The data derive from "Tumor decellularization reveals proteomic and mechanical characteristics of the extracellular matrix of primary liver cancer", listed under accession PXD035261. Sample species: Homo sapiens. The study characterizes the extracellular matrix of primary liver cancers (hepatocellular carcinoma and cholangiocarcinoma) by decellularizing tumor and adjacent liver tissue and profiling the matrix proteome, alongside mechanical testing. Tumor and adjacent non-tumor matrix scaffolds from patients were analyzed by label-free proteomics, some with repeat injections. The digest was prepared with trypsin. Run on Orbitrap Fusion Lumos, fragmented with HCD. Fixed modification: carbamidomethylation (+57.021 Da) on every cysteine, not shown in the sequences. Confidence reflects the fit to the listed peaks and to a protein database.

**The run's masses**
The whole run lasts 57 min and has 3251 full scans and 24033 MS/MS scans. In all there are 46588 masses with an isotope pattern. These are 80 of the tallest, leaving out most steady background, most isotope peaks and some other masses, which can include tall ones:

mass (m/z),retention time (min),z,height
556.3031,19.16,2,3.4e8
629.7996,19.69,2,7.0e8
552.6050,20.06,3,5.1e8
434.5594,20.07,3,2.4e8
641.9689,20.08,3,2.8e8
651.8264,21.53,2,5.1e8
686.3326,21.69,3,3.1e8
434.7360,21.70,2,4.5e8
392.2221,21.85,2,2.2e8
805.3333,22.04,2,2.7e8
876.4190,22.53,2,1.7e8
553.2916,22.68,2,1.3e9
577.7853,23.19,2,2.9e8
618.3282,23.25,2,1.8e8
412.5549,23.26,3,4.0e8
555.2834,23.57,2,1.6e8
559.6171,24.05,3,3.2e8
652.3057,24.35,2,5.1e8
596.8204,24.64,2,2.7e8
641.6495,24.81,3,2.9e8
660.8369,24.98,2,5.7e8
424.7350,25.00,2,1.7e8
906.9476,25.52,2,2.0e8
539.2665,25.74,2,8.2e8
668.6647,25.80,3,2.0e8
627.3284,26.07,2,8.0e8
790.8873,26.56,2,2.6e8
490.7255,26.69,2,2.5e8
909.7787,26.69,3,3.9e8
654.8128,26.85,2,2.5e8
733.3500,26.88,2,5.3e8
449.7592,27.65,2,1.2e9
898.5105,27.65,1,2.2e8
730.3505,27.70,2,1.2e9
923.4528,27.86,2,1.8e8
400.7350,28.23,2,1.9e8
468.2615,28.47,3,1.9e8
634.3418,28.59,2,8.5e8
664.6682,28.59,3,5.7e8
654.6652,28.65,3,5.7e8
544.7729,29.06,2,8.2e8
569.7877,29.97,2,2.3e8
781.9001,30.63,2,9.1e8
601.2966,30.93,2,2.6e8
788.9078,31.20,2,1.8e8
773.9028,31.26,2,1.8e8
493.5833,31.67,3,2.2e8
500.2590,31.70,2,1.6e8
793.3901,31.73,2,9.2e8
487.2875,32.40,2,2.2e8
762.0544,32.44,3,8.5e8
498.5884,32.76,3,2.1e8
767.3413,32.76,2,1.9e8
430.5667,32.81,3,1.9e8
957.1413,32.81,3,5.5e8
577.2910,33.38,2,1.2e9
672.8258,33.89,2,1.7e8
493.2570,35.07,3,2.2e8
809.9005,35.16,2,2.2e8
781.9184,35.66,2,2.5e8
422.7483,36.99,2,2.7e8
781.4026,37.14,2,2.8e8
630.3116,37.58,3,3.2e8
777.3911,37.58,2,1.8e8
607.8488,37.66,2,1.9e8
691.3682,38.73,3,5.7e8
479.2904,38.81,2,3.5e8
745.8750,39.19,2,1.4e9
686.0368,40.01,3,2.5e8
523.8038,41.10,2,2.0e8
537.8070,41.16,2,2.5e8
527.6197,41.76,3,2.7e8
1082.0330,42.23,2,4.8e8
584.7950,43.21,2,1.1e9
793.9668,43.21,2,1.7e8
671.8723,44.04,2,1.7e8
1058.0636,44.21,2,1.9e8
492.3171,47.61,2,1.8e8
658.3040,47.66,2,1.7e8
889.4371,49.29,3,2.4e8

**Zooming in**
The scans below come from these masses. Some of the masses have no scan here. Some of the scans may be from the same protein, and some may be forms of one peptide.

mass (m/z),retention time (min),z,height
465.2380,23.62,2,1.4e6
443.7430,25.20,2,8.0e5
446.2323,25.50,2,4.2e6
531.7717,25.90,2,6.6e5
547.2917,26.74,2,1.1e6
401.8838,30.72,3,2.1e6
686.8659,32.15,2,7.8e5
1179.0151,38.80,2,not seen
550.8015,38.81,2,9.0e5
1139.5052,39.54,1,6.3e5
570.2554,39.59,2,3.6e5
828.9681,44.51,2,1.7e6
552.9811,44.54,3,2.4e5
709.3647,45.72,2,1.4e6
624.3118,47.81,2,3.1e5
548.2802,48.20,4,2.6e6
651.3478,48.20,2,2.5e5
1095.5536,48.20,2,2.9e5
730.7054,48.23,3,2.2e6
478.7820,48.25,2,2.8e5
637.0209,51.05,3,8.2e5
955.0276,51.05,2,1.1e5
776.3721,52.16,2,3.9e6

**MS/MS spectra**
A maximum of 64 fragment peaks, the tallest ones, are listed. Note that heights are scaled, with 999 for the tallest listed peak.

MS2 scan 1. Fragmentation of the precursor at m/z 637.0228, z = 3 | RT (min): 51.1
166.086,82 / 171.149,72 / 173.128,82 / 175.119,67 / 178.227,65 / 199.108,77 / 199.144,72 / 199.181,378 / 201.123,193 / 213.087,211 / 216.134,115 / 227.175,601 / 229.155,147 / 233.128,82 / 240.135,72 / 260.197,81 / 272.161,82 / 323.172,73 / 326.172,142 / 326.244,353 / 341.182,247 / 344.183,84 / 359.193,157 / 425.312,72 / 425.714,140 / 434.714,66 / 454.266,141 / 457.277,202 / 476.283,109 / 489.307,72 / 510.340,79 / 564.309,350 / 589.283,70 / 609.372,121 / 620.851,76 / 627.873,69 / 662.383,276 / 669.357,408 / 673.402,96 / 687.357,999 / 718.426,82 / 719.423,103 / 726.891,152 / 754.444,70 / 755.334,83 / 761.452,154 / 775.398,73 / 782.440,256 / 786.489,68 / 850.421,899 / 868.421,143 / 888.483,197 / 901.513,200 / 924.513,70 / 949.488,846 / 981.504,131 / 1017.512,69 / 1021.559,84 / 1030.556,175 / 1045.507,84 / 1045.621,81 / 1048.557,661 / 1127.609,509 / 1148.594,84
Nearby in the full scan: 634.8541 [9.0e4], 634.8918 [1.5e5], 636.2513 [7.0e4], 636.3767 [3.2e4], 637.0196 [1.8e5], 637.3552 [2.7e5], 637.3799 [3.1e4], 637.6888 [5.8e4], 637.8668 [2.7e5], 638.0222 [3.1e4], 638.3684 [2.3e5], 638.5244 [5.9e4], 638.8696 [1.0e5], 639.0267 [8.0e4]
Matched peaks:
y9: 1127.61
b7: 669.36
y9++: 564.31
b8: 782.44
b5: 457.28
y7: 901.51
y8: 1030.56
y12++: 726.89
internal-PDL: 326.17
b2: 216.13
y5: 673.40
internal-PEDLYH: 755.33
y2: 260.20
y4: 510.34
b2-NH3: 199.11
y10++: 620.85
a8: 754.44
y6: 786.49
Suggested sequence: SKGLAPDLPEDLYHLIK, probability 90%
Protein: Small ribosomal subunit protein uS15 (RPS13, P62277)
Looks chimeric with: LLVVYPWTQR (2+), giving y1 175.12, b2 227.18, b3 326.24, b4 425.31, y5 687.36, y6 850.42, y7 949.49, y8 1048.56

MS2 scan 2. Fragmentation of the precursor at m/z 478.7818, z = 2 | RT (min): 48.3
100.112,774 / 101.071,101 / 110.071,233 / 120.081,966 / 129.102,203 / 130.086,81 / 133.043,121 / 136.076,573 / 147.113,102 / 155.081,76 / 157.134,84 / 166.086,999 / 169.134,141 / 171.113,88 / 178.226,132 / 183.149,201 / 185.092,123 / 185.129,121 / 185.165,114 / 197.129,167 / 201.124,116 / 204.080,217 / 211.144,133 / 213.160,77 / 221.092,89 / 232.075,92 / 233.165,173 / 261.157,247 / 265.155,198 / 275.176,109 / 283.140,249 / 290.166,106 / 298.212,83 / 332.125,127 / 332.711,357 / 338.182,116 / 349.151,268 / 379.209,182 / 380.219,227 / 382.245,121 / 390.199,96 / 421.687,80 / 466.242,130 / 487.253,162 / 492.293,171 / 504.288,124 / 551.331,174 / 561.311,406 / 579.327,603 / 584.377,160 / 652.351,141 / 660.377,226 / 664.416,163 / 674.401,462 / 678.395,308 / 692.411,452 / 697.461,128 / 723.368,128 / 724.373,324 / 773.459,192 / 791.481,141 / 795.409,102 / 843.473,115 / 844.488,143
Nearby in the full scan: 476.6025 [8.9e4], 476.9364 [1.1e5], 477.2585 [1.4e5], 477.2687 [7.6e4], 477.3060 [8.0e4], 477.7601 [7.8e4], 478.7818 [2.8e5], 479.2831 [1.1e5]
Matched peaks:
y1: 166.09
imm F: 120.08
b6: 579.33
b7-H2O: 674.40
b7: 692.41
b6-H2O: 561.31
imm H: 110.07
y2: 265.16
internal-GALH: 379.21
a6: 551.33
b5: 492.29
a7: 664.42
b8: 791.48
internal-LHS: 338.18
y8: 843.47
b6++: 290.17
b2: 171.11
Suggested sequence: IGALHSIVF, probability 90%; alternatively IGAHLSIVF, probability 5%
Two adjacent residues could be the other way round.
Protein: Acetyl-coenzyme A synthetase, cytoplasmic (ACSS2, Q9NR19)

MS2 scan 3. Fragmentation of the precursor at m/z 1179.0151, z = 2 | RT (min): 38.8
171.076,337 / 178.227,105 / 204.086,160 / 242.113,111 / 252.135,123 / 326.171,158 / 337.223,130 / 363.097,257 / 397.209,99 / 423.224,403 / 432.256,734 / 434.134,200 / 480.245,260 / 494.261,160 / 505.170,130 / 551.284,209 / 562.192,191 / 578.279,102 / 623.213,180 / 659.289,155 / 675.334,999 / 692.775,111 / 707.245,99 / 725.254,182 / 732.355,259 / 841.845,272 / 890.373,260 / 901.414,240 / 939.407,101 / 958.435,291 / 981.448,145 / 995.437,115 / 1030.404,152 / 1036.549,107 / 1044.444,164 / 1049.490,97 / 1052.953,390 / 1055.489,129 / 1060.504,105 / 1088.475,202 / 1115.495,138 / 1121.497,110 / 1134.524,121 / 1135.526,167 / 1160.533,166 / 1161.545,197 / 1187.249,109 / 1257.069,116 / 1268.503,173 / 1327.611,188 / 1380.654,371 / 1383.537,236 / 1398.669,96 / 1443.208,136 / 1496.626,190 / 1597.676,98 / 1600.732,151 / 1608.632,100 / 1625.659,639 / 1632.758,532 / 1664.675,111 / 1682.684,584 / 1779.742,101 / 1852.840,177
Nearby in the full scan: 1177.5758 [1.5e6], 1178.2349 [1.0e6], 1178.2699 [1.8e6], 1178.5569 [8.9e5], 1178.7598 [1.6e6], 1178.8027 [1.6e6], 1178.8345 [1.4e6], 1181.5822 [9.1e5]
Matched peaks:
y6: 675.33
b15: 1625.66
b16: 1682.68
y15: 1632.76
internal-PPLD: 423.22
b20++: 1052.95
y13-H2O: 1380.65
b16++: 841.85
b17++: 890.37
y7: 732.36
b3: 363.10
b13: 1383.54
b21++: 1088.48
b4: 434.13
b6: 562.19
b14: 1496.63
y12: 1327.61
b7: 725.25
y17: 1852.84
b12: 1268.50
internal-PPLDA: 494.26
internal-PLD: 326.17
internal-PHATHD: 659.29
b10: 1030.40
b5: 505.17
y20++: 1055.49
internal-GPP: 252.14
b19++: 995.44
b16-H2O: 1664.68
y5: 578.28
b17: 1779.74
b7-H2O: 707.25
internal-LEGP: 397.21
a15: 1597.68
Suggested sequence: CSDAAGYPHATHDLEGPPLDAY, probability 99%
Protein: Poly(rC)-binding protein 1 (PCBP1, Q15365)

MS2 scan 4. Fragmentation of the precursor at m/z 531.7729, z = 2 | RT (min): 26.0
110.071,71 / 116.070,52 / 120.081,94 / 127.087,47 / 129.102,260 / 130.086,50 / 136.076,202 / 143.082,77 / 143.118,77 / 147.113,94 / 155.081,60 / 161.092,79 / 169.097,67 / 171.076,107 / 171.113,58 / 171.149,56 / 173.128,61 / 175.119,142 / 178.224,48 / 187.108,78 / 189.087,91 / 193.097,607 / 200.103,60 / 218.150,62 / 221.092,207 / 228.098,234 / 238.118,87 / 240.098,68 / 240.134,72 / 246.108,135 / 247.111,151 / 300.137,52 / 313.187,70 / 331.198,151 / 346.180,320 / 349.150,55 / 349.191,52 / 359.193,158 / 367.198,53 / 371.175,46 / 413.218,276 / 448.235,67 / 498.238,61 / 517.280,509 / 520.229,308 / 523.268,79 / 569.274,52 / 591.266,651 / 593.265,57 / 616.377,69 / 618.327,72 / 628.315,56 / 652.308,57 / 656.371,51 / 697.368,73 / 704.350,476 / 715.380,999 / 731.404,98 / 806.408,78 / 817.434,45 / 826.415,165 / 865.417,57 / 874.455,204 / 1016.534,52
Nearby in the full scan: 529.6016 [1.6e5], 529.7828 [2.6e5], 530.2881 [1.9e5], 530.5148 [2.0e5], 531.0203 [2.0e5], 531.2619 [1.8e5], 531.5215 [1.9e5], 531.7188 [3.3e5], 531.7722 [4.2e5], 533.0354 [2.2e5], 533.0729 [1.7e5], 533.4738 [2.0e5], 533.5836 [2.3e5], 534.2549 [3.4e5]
Matched peaks:
y5: 591.27
y6: 704.35
y4: 520.23
b3-H2O: 228.10
y8: 874.46
b4: 359.19
a4: 331.20
y1: 175.12
b3: 246.11
b2-H2O: 171.08
b2: 189.09
a2: 161.09
y7: 817.43
Suggested sequence: STGLIAGQCR, probability 99%
Protein: Laminin subunit beta-1 (LAMB1, P07942)

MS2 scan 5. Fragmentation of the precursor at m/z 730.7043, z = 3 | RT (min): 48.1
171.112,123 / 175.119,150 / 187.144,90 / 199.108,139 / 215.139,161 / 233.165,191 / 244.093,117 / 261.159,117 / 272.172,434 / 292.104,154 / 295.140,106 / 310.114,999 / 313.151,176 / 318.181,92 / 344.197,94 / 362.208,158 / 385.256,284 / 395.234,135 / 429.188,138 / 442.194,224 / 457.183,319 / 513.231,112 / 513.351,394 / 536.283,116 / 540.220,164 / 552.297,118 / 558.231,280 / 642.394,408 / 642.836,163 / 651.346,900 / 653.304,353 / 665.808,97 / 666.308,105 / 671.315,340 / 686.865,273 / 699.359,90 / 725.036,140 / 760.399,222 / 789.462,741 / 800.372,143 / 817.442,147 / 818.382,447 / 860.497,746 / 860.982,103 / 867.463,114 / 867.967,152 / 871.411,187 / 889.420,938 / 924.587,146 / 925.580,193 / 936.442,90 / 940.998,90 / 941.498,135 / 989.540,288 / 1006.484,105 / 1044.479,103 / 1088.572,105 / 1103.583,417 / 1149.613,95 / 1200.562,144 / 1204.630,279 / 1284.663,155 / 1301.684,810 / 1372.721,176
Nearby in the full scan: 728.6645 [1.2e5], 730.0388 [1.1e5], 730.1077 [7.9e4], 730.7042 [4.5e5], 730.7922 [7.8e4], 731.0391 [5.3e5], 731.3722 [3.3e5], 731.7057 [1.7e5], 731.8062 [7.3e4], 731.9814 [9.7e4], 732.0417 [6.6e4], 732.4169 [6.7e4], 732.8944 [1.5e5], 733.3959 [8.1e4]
Matched peaks:
b3: 310.11
b8: 889.42
y11++: 651.35
y11: 1301.68
y7: 860.50
y6: 789.46
b7: 818.38
y2: 272.17
y9: 1103.58
y5: 642.39
y4: 513.35
b6-H2O: 653.30
b6: 671.32
b4: 457.18
y8: 989.54
y3: 385.26
b5: 558.23
y10: 1204.63
y12++: 686.87
internal-PTNE: 442.19
y13++: 760.40
internal-LF-CO: 233.17
b8-H2O: 871.41
y12: 1372.72
internal-PTN: 313.15
b5-H2O: 540.22
y11-NH3++: 642.84
internal-TL: 215.14
internal-FTL: 362.21
y11-NH3: 1284.66
b3-H2O: 292.10
y15++ iso1: 867.97
y1: 175.12
b7-H2O: 800.37
internal-PT: 199.11
a4: 429.19
y16++ iso1: 941.50
y6++: 395.23
internal-PT-CO: 171.11
y9++: 552.30
internal-LF: 261.16
internal-NE: 244.09
y15++: 867.46
internal-PTNEA: 513.23
internal-PTN-H2O: 295.14
b12++ iso1: 666.31
b12++: 665.81
internal-FTL-H2O: 344.20
y16++: 941.00
internal-TL-CO: 187.14
Suggested sequence: DGHFTLFAPTNEAFEKLPR, probability 99%
Protein: Periostin (POSTN, Q15063)

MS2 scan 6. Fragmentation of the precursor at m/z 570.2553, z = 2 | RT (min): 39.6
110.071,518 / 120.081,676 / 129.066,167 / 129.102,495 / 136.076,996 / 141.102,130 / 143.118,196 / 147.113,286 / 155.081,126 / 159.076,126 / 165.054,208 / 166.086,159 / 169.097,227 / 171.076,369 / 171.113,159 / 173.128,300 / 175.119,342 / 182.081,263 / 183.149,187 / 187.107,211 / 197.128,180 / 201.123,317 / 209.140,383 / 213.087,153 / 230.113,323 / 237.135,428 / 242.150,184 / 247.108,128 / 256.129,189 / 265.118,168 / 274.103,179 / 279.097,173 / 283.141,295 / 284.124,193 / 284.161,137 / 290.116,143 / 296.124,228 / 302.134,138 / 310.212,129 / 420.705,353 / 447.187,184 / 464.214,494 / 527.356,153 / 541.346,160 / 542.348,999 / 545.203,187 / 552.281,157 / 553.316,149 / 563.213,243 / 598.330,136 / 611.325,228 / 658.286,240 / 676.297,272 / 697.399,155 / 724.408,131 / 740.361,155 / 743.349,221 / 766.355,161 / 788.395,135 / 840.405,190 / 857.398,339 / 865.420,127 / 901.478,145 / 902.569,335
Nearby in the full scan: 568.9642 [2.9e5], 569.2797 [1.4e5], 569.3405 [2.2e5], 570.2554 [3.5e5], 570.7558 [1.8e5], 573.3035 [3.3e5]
Matched peaks:
imm Y: 136.08
y4: 464.21
internal-PAN: 283.14
b7: 676.30
y1: 182.08
b6: 563.21
b7-H2O: 658.29
y2: 296.12
b6-H2O: 545.20
y4-NH3: 447.19
b3: 274.10
y2-NH3: 279.10
internal-TGM: 290.12
b2: 159.08
Suggested sequence: TGDTGMLPANY, probability 99%
Protein: LIM and SH3 domain protein 1 (LASP1, Q14847)

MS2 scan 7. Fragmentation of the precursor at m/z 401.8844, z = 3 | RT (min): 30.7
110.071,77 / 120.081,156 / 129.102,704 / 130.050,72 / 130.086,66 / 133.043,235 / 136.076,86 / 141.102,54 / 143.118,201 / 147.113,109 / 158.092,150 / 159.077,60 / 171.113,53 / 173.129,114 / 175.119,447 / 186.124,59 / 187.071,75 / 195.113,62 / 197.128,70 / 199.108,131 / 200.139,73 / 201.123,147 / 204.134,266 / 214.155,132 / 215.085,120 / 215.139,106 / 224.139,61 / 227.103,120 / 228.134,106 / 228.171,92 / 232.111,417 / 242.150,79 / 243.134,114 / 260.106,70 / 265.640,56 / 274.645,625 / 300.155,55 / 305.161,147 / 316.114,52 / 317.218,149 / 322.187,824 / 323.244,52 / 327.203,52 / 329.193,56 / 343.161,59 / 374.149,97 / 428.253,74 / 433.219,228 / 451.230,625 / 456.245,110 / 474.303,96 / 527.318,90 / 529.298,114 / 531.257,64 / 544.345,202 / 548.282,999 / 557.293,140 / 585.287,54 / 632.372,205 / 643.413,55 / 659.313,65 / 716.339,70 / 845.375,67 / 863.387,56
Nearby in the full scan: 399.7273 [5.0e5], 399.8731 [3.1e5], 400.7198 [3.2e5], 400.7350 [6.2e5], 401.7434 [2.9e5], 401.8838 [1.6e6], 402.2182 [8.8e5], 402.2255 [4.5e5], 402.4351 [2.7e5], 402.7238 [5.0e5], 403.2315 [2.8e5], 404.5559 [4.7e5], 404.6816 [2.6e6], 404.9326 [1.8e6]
Matched peaks:
y4: 548.28
y2: 322.19
y4++: 274.65
y3: 451.23
y1: 175.12
y3-H2O: 433.22
imm F: 120.08
y1-NH3: 158.09
y2-NH3: 305.16
internal-EP-CO: 199.11
internal-EP: 227.10
internal-IE: 243.13
internal-IE-CO: 215.14
b2: 228.17
b5: 527.32
internal-EG: 187.07
internal-KIEG: 428.25
y6-H2O: 716.34
y7-H2O: 845.38
y5-H2O: 659.31
y4-NH3: 531.26
internal-EG-CO: 159.08
y7: 863.39
y4-H2O++: 265.64
internal-IEG: 300.16
internal-EGE: 316.11
b3-H2O: 323.24
Suggested sequence: VKIEGEPEFR, probability 99%
Protein: Periostin (POSTN, Q15063)

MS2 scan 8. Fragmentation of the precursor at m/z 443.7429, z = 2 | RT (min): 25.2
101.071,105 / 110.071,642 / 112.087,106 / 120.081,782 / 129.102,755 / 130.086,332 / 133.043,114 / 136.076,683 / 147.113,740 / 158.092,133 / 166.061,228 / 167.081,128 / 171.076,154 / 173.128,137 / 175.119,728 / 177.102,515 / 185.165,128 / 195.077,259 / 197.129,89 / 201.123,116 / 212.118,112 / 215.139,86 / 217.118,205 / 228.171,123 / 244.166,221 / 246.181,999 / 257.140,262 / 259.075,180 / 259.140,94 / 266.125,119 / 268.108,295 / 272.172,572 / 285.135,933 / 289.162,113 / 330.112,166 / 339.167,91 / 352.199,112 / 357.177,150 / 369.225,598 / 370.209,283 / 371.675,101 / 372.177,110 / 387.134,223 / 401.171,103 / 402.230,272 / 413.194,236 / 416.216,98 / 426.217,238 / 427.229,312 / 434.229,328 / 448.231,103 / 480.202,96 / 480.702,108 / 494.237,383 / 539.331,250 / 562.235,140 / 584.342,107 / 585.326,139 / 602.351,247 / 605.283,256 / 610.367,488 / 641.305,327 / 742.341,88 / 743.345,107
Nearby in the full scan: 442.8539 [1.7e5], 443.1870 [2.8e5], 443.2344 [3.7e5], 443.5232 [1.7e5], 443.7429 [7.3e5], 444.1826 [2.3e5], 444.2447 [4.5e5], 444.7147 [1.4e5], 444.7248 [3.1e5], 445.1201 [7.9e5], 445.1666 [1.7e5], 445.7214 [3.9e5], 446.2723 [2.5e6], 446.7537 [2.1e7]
Matched peaks:
y2: 246.18
b2: 285.14
imm F: 120.08
y1-H2O: 129.10
y1: 147.11
imm H: 110.07
internal-HQLD: 494.24
y1-NH3: 130.09
b5: 641.31
y6++: 370.21
a2: 257.14
y5: 602.35
b3: 413.19
internal-QLD: 357.18
y5-NH3: 585.33
y2-H2O: 228.17
y5-H2O: 584.34
imm Q: 101.07
Suggested sequence: FHQLDVK, probability 99%
Protein: Angiopoietin-related protein 6 (ANGPTL6, Q8NI99)

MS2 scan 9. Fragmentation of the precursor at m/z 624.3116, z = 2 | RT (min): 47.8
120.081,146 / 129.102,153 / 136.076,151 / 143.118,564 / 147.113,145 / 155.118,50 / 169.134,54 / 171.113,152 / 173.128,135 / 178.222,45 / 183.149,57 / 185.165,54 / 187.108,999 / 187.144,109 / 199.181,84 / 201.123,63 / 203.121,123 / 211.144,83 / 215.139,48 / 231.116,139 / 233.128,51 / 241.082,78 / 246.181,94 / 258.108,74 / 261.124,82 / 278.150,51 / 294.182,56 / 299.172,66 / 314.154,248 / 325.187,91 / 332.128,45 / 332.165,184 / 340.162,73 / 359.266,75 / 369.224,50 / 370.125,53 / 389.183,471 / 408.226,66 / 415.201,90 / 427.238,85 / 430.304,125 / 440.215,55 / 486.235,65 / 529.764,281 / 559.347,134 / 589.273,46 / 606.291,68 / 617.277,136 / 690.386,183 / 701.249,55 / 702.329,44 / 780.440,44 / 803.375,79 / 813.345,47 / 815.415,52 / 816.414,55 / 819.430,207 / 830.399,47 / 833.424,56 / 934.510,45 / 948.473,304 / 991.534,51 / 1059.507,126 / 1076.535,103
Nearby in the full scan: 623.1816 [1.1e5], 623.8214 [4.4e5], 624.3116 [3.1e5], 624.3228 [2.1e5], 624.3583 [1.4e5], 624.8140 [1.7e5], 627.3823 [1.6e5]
Matched peaks:
y2: 187.11
internal-PYQ: 389.18
b3-H2O: 314.15
b3: 332.17
imm Y: 136.08
b2: 231.12
internal-PYQPM: 617.28
a2: 203.12
y4: 415.20
b4-H2O: 427.24
y7: 803.38
internal-PYQP: 486.24
b7: 833.42
b7-H2O: 815.42
Suggested sequence: VMTIPYQPMPA, probability 99%
Protein: Poly(rC)-binding protein 1 (PCBP1, Q15365)

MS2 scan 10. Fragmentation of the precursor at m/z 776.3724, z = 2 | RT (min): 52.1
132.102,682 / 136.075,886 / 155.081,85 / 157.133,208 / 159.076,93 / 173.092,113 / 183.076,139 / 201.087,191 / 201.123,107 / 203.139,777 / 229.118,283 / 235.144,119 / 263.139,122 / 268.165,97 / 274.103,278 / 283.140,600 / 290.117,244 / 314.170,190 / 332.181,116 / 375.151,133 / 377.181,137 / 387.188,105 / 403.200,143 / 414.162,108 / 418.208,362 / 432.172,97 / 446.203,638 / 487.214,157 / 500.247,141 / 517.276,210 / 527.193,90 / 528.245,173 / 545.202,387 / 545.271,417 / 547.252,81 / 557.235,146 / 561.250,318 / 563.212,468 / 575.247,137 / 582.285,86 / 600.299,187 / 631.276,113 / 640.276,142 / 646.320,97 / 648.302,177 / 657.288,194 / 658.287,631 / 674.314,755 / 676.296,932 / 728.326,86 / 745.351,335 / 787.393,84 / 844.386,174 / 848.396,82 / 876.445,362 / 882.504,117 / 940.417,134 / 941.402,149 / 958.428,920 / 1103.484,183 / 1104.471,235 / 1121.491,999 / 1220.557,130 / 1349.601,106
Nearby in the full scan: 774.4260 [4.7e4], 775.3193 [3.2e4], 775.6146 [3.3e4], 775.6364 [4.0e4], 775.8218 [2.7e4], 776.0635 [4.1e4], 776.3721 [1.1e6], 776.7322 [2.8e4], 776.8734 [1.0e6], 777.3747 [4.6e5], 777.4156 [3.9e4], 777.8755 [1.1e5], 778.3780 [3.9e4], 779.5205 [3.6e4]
Relative to scan 6, the neutral mass is about 412.23 Da heavier. Recurring here: scan 6's b2, b3, b6 and b7. Shifted by that mass: scan 6's y4 to 876.45 (y8 here).
Matched peaks:
b11: 1121.49
b7: 676.30
b10: 958.43
imm Y: 136.08
y2: 203.14
internal-PANYVE: 674.31
y1: 132.10
internal-PANY: 446.20
b7-H2O: 658.29
internal-PAN: 283.14
b6: 563.21
internal-PANYV: 545.27
b6-H2O: 545.20
y8: 876.45
internal-VE: 229.12
b3: 274.10
internal-TGM: 290.12
b11-NH3: 1104.47
internal-EA: 201.09
y3-H2O: 314.17
b11-H2O: 1103.48
a7: 648.30
b9: 844.39
b10-NH3: 941.40
internal-TGML: 403.20
internal-EA-H2O: 183.08
internal-NYV: 377.18
b10-H2O: 940.42
b4: 375.15
b12: 1220.56
internal-YV: 263.14
internal-YV-CO: 235.14
y3: 332.18
internal-EA-CO: 173.09
b5-H2O: 414.16
internal-VE-CO: 201.12
b13: 1349.60
b5: 432.17
b2: 159.08
Suggested sequence: TGDTGMLPANYVEAI, probability 99%
Protein: LIM and SH3 domain protein 1 (LASP1, Q14847)

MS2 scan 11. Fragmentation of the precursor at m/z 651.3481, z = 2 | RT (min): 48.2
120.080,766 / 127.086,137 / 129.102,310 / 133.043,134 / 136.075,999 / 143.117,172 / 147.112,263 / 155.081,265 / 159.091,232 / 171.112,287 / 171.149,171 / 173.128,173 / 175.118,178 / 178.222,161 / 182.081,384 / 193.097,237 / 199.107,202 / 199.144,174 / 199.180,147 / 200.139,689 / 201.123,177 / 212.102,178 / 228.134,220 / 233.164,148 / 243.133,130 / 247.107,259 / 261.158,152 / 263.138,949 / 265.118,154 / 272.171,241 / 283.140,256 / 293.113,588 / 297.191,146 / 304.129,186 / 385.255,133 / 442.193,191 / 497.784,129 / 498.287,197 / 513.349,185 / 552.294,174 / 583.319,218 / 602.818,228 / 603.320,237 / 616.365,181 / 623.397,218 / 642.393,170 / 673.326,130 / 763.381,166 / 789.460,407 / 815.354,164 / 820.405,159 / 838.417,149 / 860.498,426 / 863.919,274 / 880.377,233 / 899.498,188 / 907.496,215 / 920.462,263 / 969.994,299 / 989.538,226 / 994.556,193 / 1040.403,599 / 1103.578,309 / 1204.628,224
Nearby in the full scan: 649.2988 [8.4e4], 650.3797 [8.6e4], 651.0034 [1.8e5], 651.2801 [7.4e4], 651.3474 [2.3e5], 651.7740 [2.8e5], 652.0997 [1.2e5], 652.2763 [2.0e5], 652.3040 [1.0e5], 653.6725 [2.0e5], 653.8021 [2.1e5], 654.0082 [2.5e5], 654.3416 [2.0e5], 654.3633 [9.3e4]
Compared with scan 5, this peptide measures about 888.41 Da lighter. The two peak together, so the shorter may have broken off the longer in the ion source. Recurring here: that scan's y4, y5, y6, y7, y8, y9, y9++ and y10.
Matched peaks:
imm F: 120.08
y7: 860.50
y6: 789.46
y9: 1103.58
a2: 171.11
y2: 272.17
y10++ iso1: 603.32
y10++: 602.82
y8: 989.54
y10: 1204.63
b2: 199.11
b4: 442.19
y4: 513.35
y1: 175.12
y9++: 552.29
y5: 642.39
y3: 385.26
Suggested sequence: PTNEAFEKLPR, probability 99%
Protein: Periostin (POSTN, Q15063)

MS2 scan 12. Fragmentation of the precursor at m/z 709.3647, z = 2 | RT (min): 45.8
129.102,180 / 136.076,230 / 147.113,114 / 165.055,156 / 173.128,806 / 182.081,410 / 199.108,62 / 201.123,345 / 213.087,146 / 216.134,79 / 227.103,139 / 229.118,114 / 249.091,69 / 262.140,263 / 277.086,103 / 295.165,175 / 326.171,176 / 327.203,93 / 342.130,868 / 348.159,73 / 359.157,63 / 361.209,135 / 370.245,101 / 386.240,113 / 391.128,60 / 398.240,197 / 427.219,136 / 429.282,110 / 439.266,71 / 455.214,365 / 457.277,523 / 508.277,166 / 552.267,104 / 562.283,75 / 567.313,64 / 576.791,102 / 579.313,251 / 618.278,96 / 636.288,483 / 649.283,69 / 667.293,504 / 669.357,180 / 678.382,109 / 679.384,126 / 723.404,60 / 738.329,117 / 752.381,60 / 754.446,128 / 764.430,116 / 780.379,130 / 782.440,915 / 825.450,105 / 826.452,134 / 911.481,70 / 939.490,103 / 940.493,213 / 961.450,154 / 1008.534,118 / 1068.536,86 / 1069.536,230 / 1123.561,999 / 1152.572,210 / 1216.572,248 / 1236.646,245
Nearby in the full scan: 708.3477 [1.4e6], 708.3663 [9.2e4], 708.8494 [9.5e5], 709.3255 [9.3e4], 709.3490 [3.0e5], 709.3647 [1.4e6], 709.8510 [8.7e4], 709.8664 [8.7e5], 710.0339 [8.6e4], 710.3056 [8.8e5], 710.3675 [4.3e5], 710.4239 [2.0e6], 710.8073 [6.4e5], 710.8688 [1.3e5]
Against scan 1, this peptide measures about 491.33 Da lighter. Shared peaks include scan 1's b2, b5, b7 and b8. Shifted by that mass: scan 1's y6 to 295.17 (y2 here), y9 to 636.29 (y5 here).
Matched peaks:
b11: 1123.56
b8: 782.44
internal-PED: 342.13
b5: 457.28
internal-PDLPED: 667.29
y5: 636.29
y1: 182.08
internal-DLPE: 455.21
b12: 1236.65
imm Y: 136.08
b7: 669.36
internal-PDL: 326.17
y2: 295.17
y8: 961.45
a8: 754.45
b10: 1008.53
b8-H2O: 764.43
b4: 386.24
a5: 429.28
internal-PDLPE: 552.27
internal-KGLA: 370.25
y5-H2O: 618.28
b2: 216.13
b11++: 562.28
b5-H2O: 439.27
b2-NH3: 199.11
Suggested sequence: SKGLAPDLPEDLY, probability 99%
Protein: Small ribosomal subunit protein uS15 (RPS13, P62277)

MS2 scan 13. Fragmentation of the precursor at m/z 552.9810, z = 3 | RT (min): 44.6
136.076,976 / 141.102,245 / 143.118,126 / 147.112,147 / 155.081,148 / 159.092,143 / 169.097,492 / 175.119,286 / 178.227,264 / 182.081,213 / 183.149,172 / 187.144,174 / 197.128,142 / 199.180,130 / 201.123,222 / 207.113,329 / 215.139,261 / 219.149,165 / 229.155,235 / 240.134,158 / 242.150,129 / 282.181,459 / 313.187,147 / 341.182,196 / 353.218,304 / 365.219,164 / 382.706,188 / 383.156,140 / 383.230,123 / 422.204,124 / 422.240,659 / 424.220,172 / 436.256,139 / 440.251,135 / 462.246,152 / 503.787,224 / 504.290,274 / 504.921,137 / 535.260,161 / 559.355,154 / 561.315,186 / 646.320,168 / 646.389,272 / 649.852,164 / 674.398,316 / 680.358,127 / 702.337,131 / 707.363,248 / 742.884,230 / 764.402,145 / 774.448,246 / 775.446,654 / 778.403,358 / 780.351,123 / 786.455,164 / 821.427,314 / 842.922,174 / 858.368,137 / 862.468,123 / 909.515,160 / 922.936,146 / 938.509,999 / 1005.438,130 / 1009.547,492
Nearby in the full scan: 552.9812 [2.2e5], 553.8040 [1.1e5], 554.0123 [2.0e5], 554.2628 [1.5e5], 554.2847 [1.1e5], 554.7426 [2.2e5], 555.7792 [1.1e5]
Matched peaks:
y1: 175.12
y6: 646.39
a2: 215.14
y7: 774.45
b4-H2O: 424.22
y5: 559.36
Suggested sequence: ELAQLVTQQSSLIAR, probability 90%
Protein: Angiopoietin-related protein 6 (ANGPTL6, Q8NI99)

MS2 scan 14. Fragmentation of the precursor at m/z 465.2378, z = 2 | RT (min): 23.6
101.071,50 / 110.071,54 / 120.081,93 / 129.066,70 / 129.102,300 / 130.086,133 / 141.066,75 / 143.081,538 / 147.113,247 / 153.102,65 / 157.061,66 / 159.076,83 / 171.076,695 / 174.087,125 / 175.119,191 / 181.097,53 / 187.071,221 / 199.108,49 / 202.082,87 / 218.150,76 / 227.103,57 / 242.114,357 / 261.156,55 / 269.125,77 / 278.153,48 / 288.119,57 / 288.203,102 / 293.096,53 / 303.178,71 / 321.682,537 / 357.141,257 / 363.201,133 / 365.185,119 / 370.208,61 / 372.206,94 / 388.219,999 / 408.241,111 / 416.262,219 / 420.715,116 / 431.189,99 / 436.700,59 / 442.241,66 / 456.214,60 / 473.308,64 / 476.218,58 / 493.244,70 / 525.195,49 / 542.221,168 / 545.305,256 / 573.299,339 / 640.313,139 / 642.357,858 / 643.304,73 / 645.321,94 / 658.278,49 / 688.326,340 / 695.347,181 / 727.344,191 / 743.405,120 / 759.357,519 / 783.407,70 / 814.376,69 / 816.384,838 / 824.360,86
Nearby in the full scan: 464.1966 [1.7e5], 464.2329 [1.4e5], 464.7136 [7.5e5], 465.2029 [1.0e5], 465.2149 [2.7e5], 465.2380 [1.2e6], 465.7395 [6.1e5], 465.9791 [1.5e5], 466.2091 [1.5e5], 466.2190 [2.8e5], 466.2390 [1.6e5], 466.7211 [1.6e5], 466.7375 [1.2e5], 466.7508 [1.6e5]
Matched peaks:
y5: 642.36
y5++: 321.68
y4: 545.31
b2: 187.07
y3: 416.26
y1: 175.12
y6-H2O++: 363.20
y6: 743.41
y7-H2O++: 420.72
y6++: 372.21
a2: 159.08
y2: 303.18
b3: 288.12
imm Q: 101.07
Suggested sequence: ADTPELQR, probability 98%
Protein: LIM and SH3 domain protein 1 (LASP1, Q14847) (or a close relative)

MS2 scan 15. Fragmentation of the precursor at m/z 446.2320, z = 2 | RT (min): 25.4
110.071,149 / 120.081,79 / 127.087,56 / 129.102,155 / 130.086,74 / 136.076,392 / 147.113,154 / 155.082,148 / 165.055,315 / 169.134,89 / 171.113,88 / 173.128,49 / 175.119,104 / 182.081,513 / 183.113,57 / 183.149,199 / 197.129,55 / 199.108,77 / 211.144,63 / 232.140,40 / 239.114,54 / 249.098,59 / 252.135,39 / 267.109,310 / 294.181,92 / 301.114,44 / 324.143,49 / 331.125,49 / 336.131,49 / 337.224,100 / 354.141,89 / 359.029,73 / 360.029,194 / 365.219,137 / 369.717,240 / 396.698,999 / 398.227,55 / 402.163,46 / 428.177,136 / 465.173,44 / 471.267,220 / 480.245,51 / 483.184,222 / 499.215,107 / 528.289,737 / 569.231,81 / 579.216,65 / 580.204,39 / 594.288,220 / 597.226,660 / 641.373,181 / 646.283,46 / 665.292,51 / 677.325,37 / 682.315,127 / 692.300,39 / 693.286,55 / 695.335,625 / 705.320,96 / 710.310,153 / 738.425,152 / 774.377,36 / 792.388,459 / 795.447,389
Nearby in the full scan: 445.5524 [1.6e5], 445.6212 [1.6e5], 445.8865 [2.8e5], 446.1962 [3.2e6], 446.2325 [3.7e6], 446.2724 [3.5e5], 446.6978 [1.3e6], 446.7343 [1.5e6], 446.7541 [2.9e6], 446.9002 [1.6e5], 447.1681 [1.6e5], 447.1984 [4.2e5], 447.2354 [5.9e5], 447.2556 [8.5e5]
Matched peaks:
y7++: 396.70
y6: 695.34
y7: 792.39
y5: 594.29
y1-H2O: 129.10
y1: 147.11
y3: 365.22
internal-PTND: 428.18
internal-PTNDA: 499.22
y2: 294.18
a2: 169.13
imm F: 120.08
y1-NH3: 130.09
b2: 197.13
y4: 480.25
internal-TND: 331.13
internal-PTNDAF: 646.28
internal-TNDA: 402.16
internal-NDA: 301.11
y6-H2O: 677.33
y7-H2O: 774.38
Suggested sequence: VPTNDAFK, probability 99%
Protein: Periostin (POSTN, Q15063)

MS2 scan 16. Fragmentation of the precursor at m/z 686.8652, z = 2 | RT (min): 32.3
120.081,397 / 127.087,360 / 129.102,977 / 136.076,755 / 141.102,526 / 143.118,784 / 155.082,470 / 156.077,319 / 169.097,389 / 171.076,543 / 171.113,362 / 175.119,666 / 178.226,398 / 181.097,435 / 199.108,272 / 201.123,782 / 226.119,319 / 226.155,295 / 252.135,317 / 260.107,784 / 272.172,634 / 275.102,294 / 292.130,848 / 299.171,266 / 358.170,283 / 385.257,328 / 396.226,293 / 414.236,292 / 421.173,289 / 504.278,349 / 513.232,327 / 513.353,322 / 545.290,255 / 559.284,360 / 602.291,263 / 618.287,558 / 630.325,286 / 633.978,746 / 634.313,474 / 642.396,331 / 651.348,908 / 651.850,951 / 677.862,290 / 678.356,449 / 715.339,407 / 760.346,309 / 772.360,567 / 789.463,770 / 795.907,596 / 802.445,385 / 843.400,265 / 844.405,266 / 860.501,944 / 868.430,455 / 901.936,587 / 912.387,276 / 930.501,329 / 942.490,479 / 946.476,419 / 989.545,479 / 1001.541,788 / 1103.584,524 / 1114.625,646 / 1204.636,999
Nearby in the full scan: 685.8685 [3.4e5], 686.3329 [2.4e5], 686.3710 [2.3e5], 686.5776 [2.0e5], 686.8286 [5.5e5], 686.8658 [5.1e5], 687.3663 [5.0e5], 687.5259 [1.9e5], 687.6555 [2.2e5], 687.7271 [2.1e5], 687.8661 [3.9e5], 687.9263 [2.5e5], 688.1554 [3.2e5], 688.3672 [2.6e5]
Compared with scan 11, this peptide measures about 71.03 Da heavier. The peaks in common include that scan's y3, y4, y5, y6, y7, y8, y9 and y10. Shifted by that mass: scan 11's b4 to 513.23 (b5 here).
Matched peaks:
y10: 1204.64
y11++ iso1: 651.85
y7: 860.50
y11++: 651.35
y6: 789.46
y1: 175.12
y2: 272.17
a2: 141.10
y9: 1103.58
y8: 989.55
p-NH3++: 678.36
imm F: 120.08
b2: 169.10
y5: 642.40
y3: 385.26
b5: 513.23
y4: 513.35
b3-H2O: 252.14
p-H2O++: 677.86
Suggested sequence: APTNEAFEKLPR, probability 99%
Protein: Periostin (POSTN, Q15063)

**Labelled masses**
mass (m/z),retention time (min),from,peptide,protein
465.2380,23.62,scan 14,ADTPELQR,LASP1 (or a close relative)
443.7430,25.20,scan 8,FHQLDVK,ANGPTL6
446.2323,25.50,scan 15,VPTNDAFK,POSTN
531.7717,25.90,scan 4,STGLIAGQCR,LAMB1
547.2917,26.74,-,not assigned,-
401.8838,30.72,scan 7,VKIEGEPEFR,POSTN
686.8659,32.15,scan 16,APTNEAFEKLPR,POSTN
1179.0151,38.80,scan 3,CSDAAGYPHATHDLEGPPLDAY,PCBP1
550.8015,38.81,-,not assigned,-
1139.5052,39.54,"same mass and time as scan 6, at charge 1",TGDTGMLPANY,LASP1
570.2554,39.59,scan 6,TGDTGMLPANY,LASP1
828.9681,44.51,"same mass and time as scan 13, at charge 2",ELAQLVTQQSSLIAR,ANGPTL6
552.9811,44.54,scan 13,ELAQLVTQQSSLIAR,ANGPTL6
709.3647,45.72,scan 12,SKGLAPDLPEDLY,RPS13
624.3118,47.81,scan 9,VMTIPYQPMPA,PCBP1
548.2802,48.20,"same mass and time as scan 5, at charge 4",DGHFTLFAPTNEAFEKLPR,POSTN
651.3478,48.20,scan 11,PTNEAFEKLPR,POSTN
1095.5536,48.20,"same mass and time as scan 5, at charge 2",DGHFTLFAPTNEAFEKLPR,POSTN
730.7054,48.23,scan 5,DGHFTLFAPTNEAFEKLPR,POSTN
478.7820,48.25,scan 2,IGALHSIVF,ACSS2
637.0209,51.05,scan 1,SKGLAPDLPEDLYHLIK,RPS13
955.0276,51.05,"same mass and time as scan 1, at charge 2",SKGLAPDLPEDLYHLIK,RPS13
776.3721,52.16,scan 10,TGDTGMLPANYVEAI,LASP1

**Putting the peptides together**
- Scans 1 and 12: 2 peptides of Small ribosomal subunit protein uS15 (RPS13, P62277). These scans cover residues 77-93 of its 151 residues.
- Scans 3 and 9: 2 peptides of Poly(rC)-binding protein 1 (PCBP1, Q15365). These scans cover residues 178-188 and 201-222 of its 356 residues.
- Scans 5, 7, 11, 15 and 16: 5 peptides of Periostin (POSTN, Q15063). These scans cover residues 266-284, 535-542 and 703-712 of its 836 residues.
- Scans 6, 10 and 14: 3 peptides of LIM and SH3 domain protein 1 (LASP1, Q14847). These scans cover residues 102-109 and 247-261 of its 261 residues. 1 of the peptides could also come from a close relative.
- Scans 8 and 13: 2 peptides of Angiopoietin-related protein 6 (ANGPTL6, Q8NI99). These scans cover residues 157-163 and 166-180 of its 470 residues.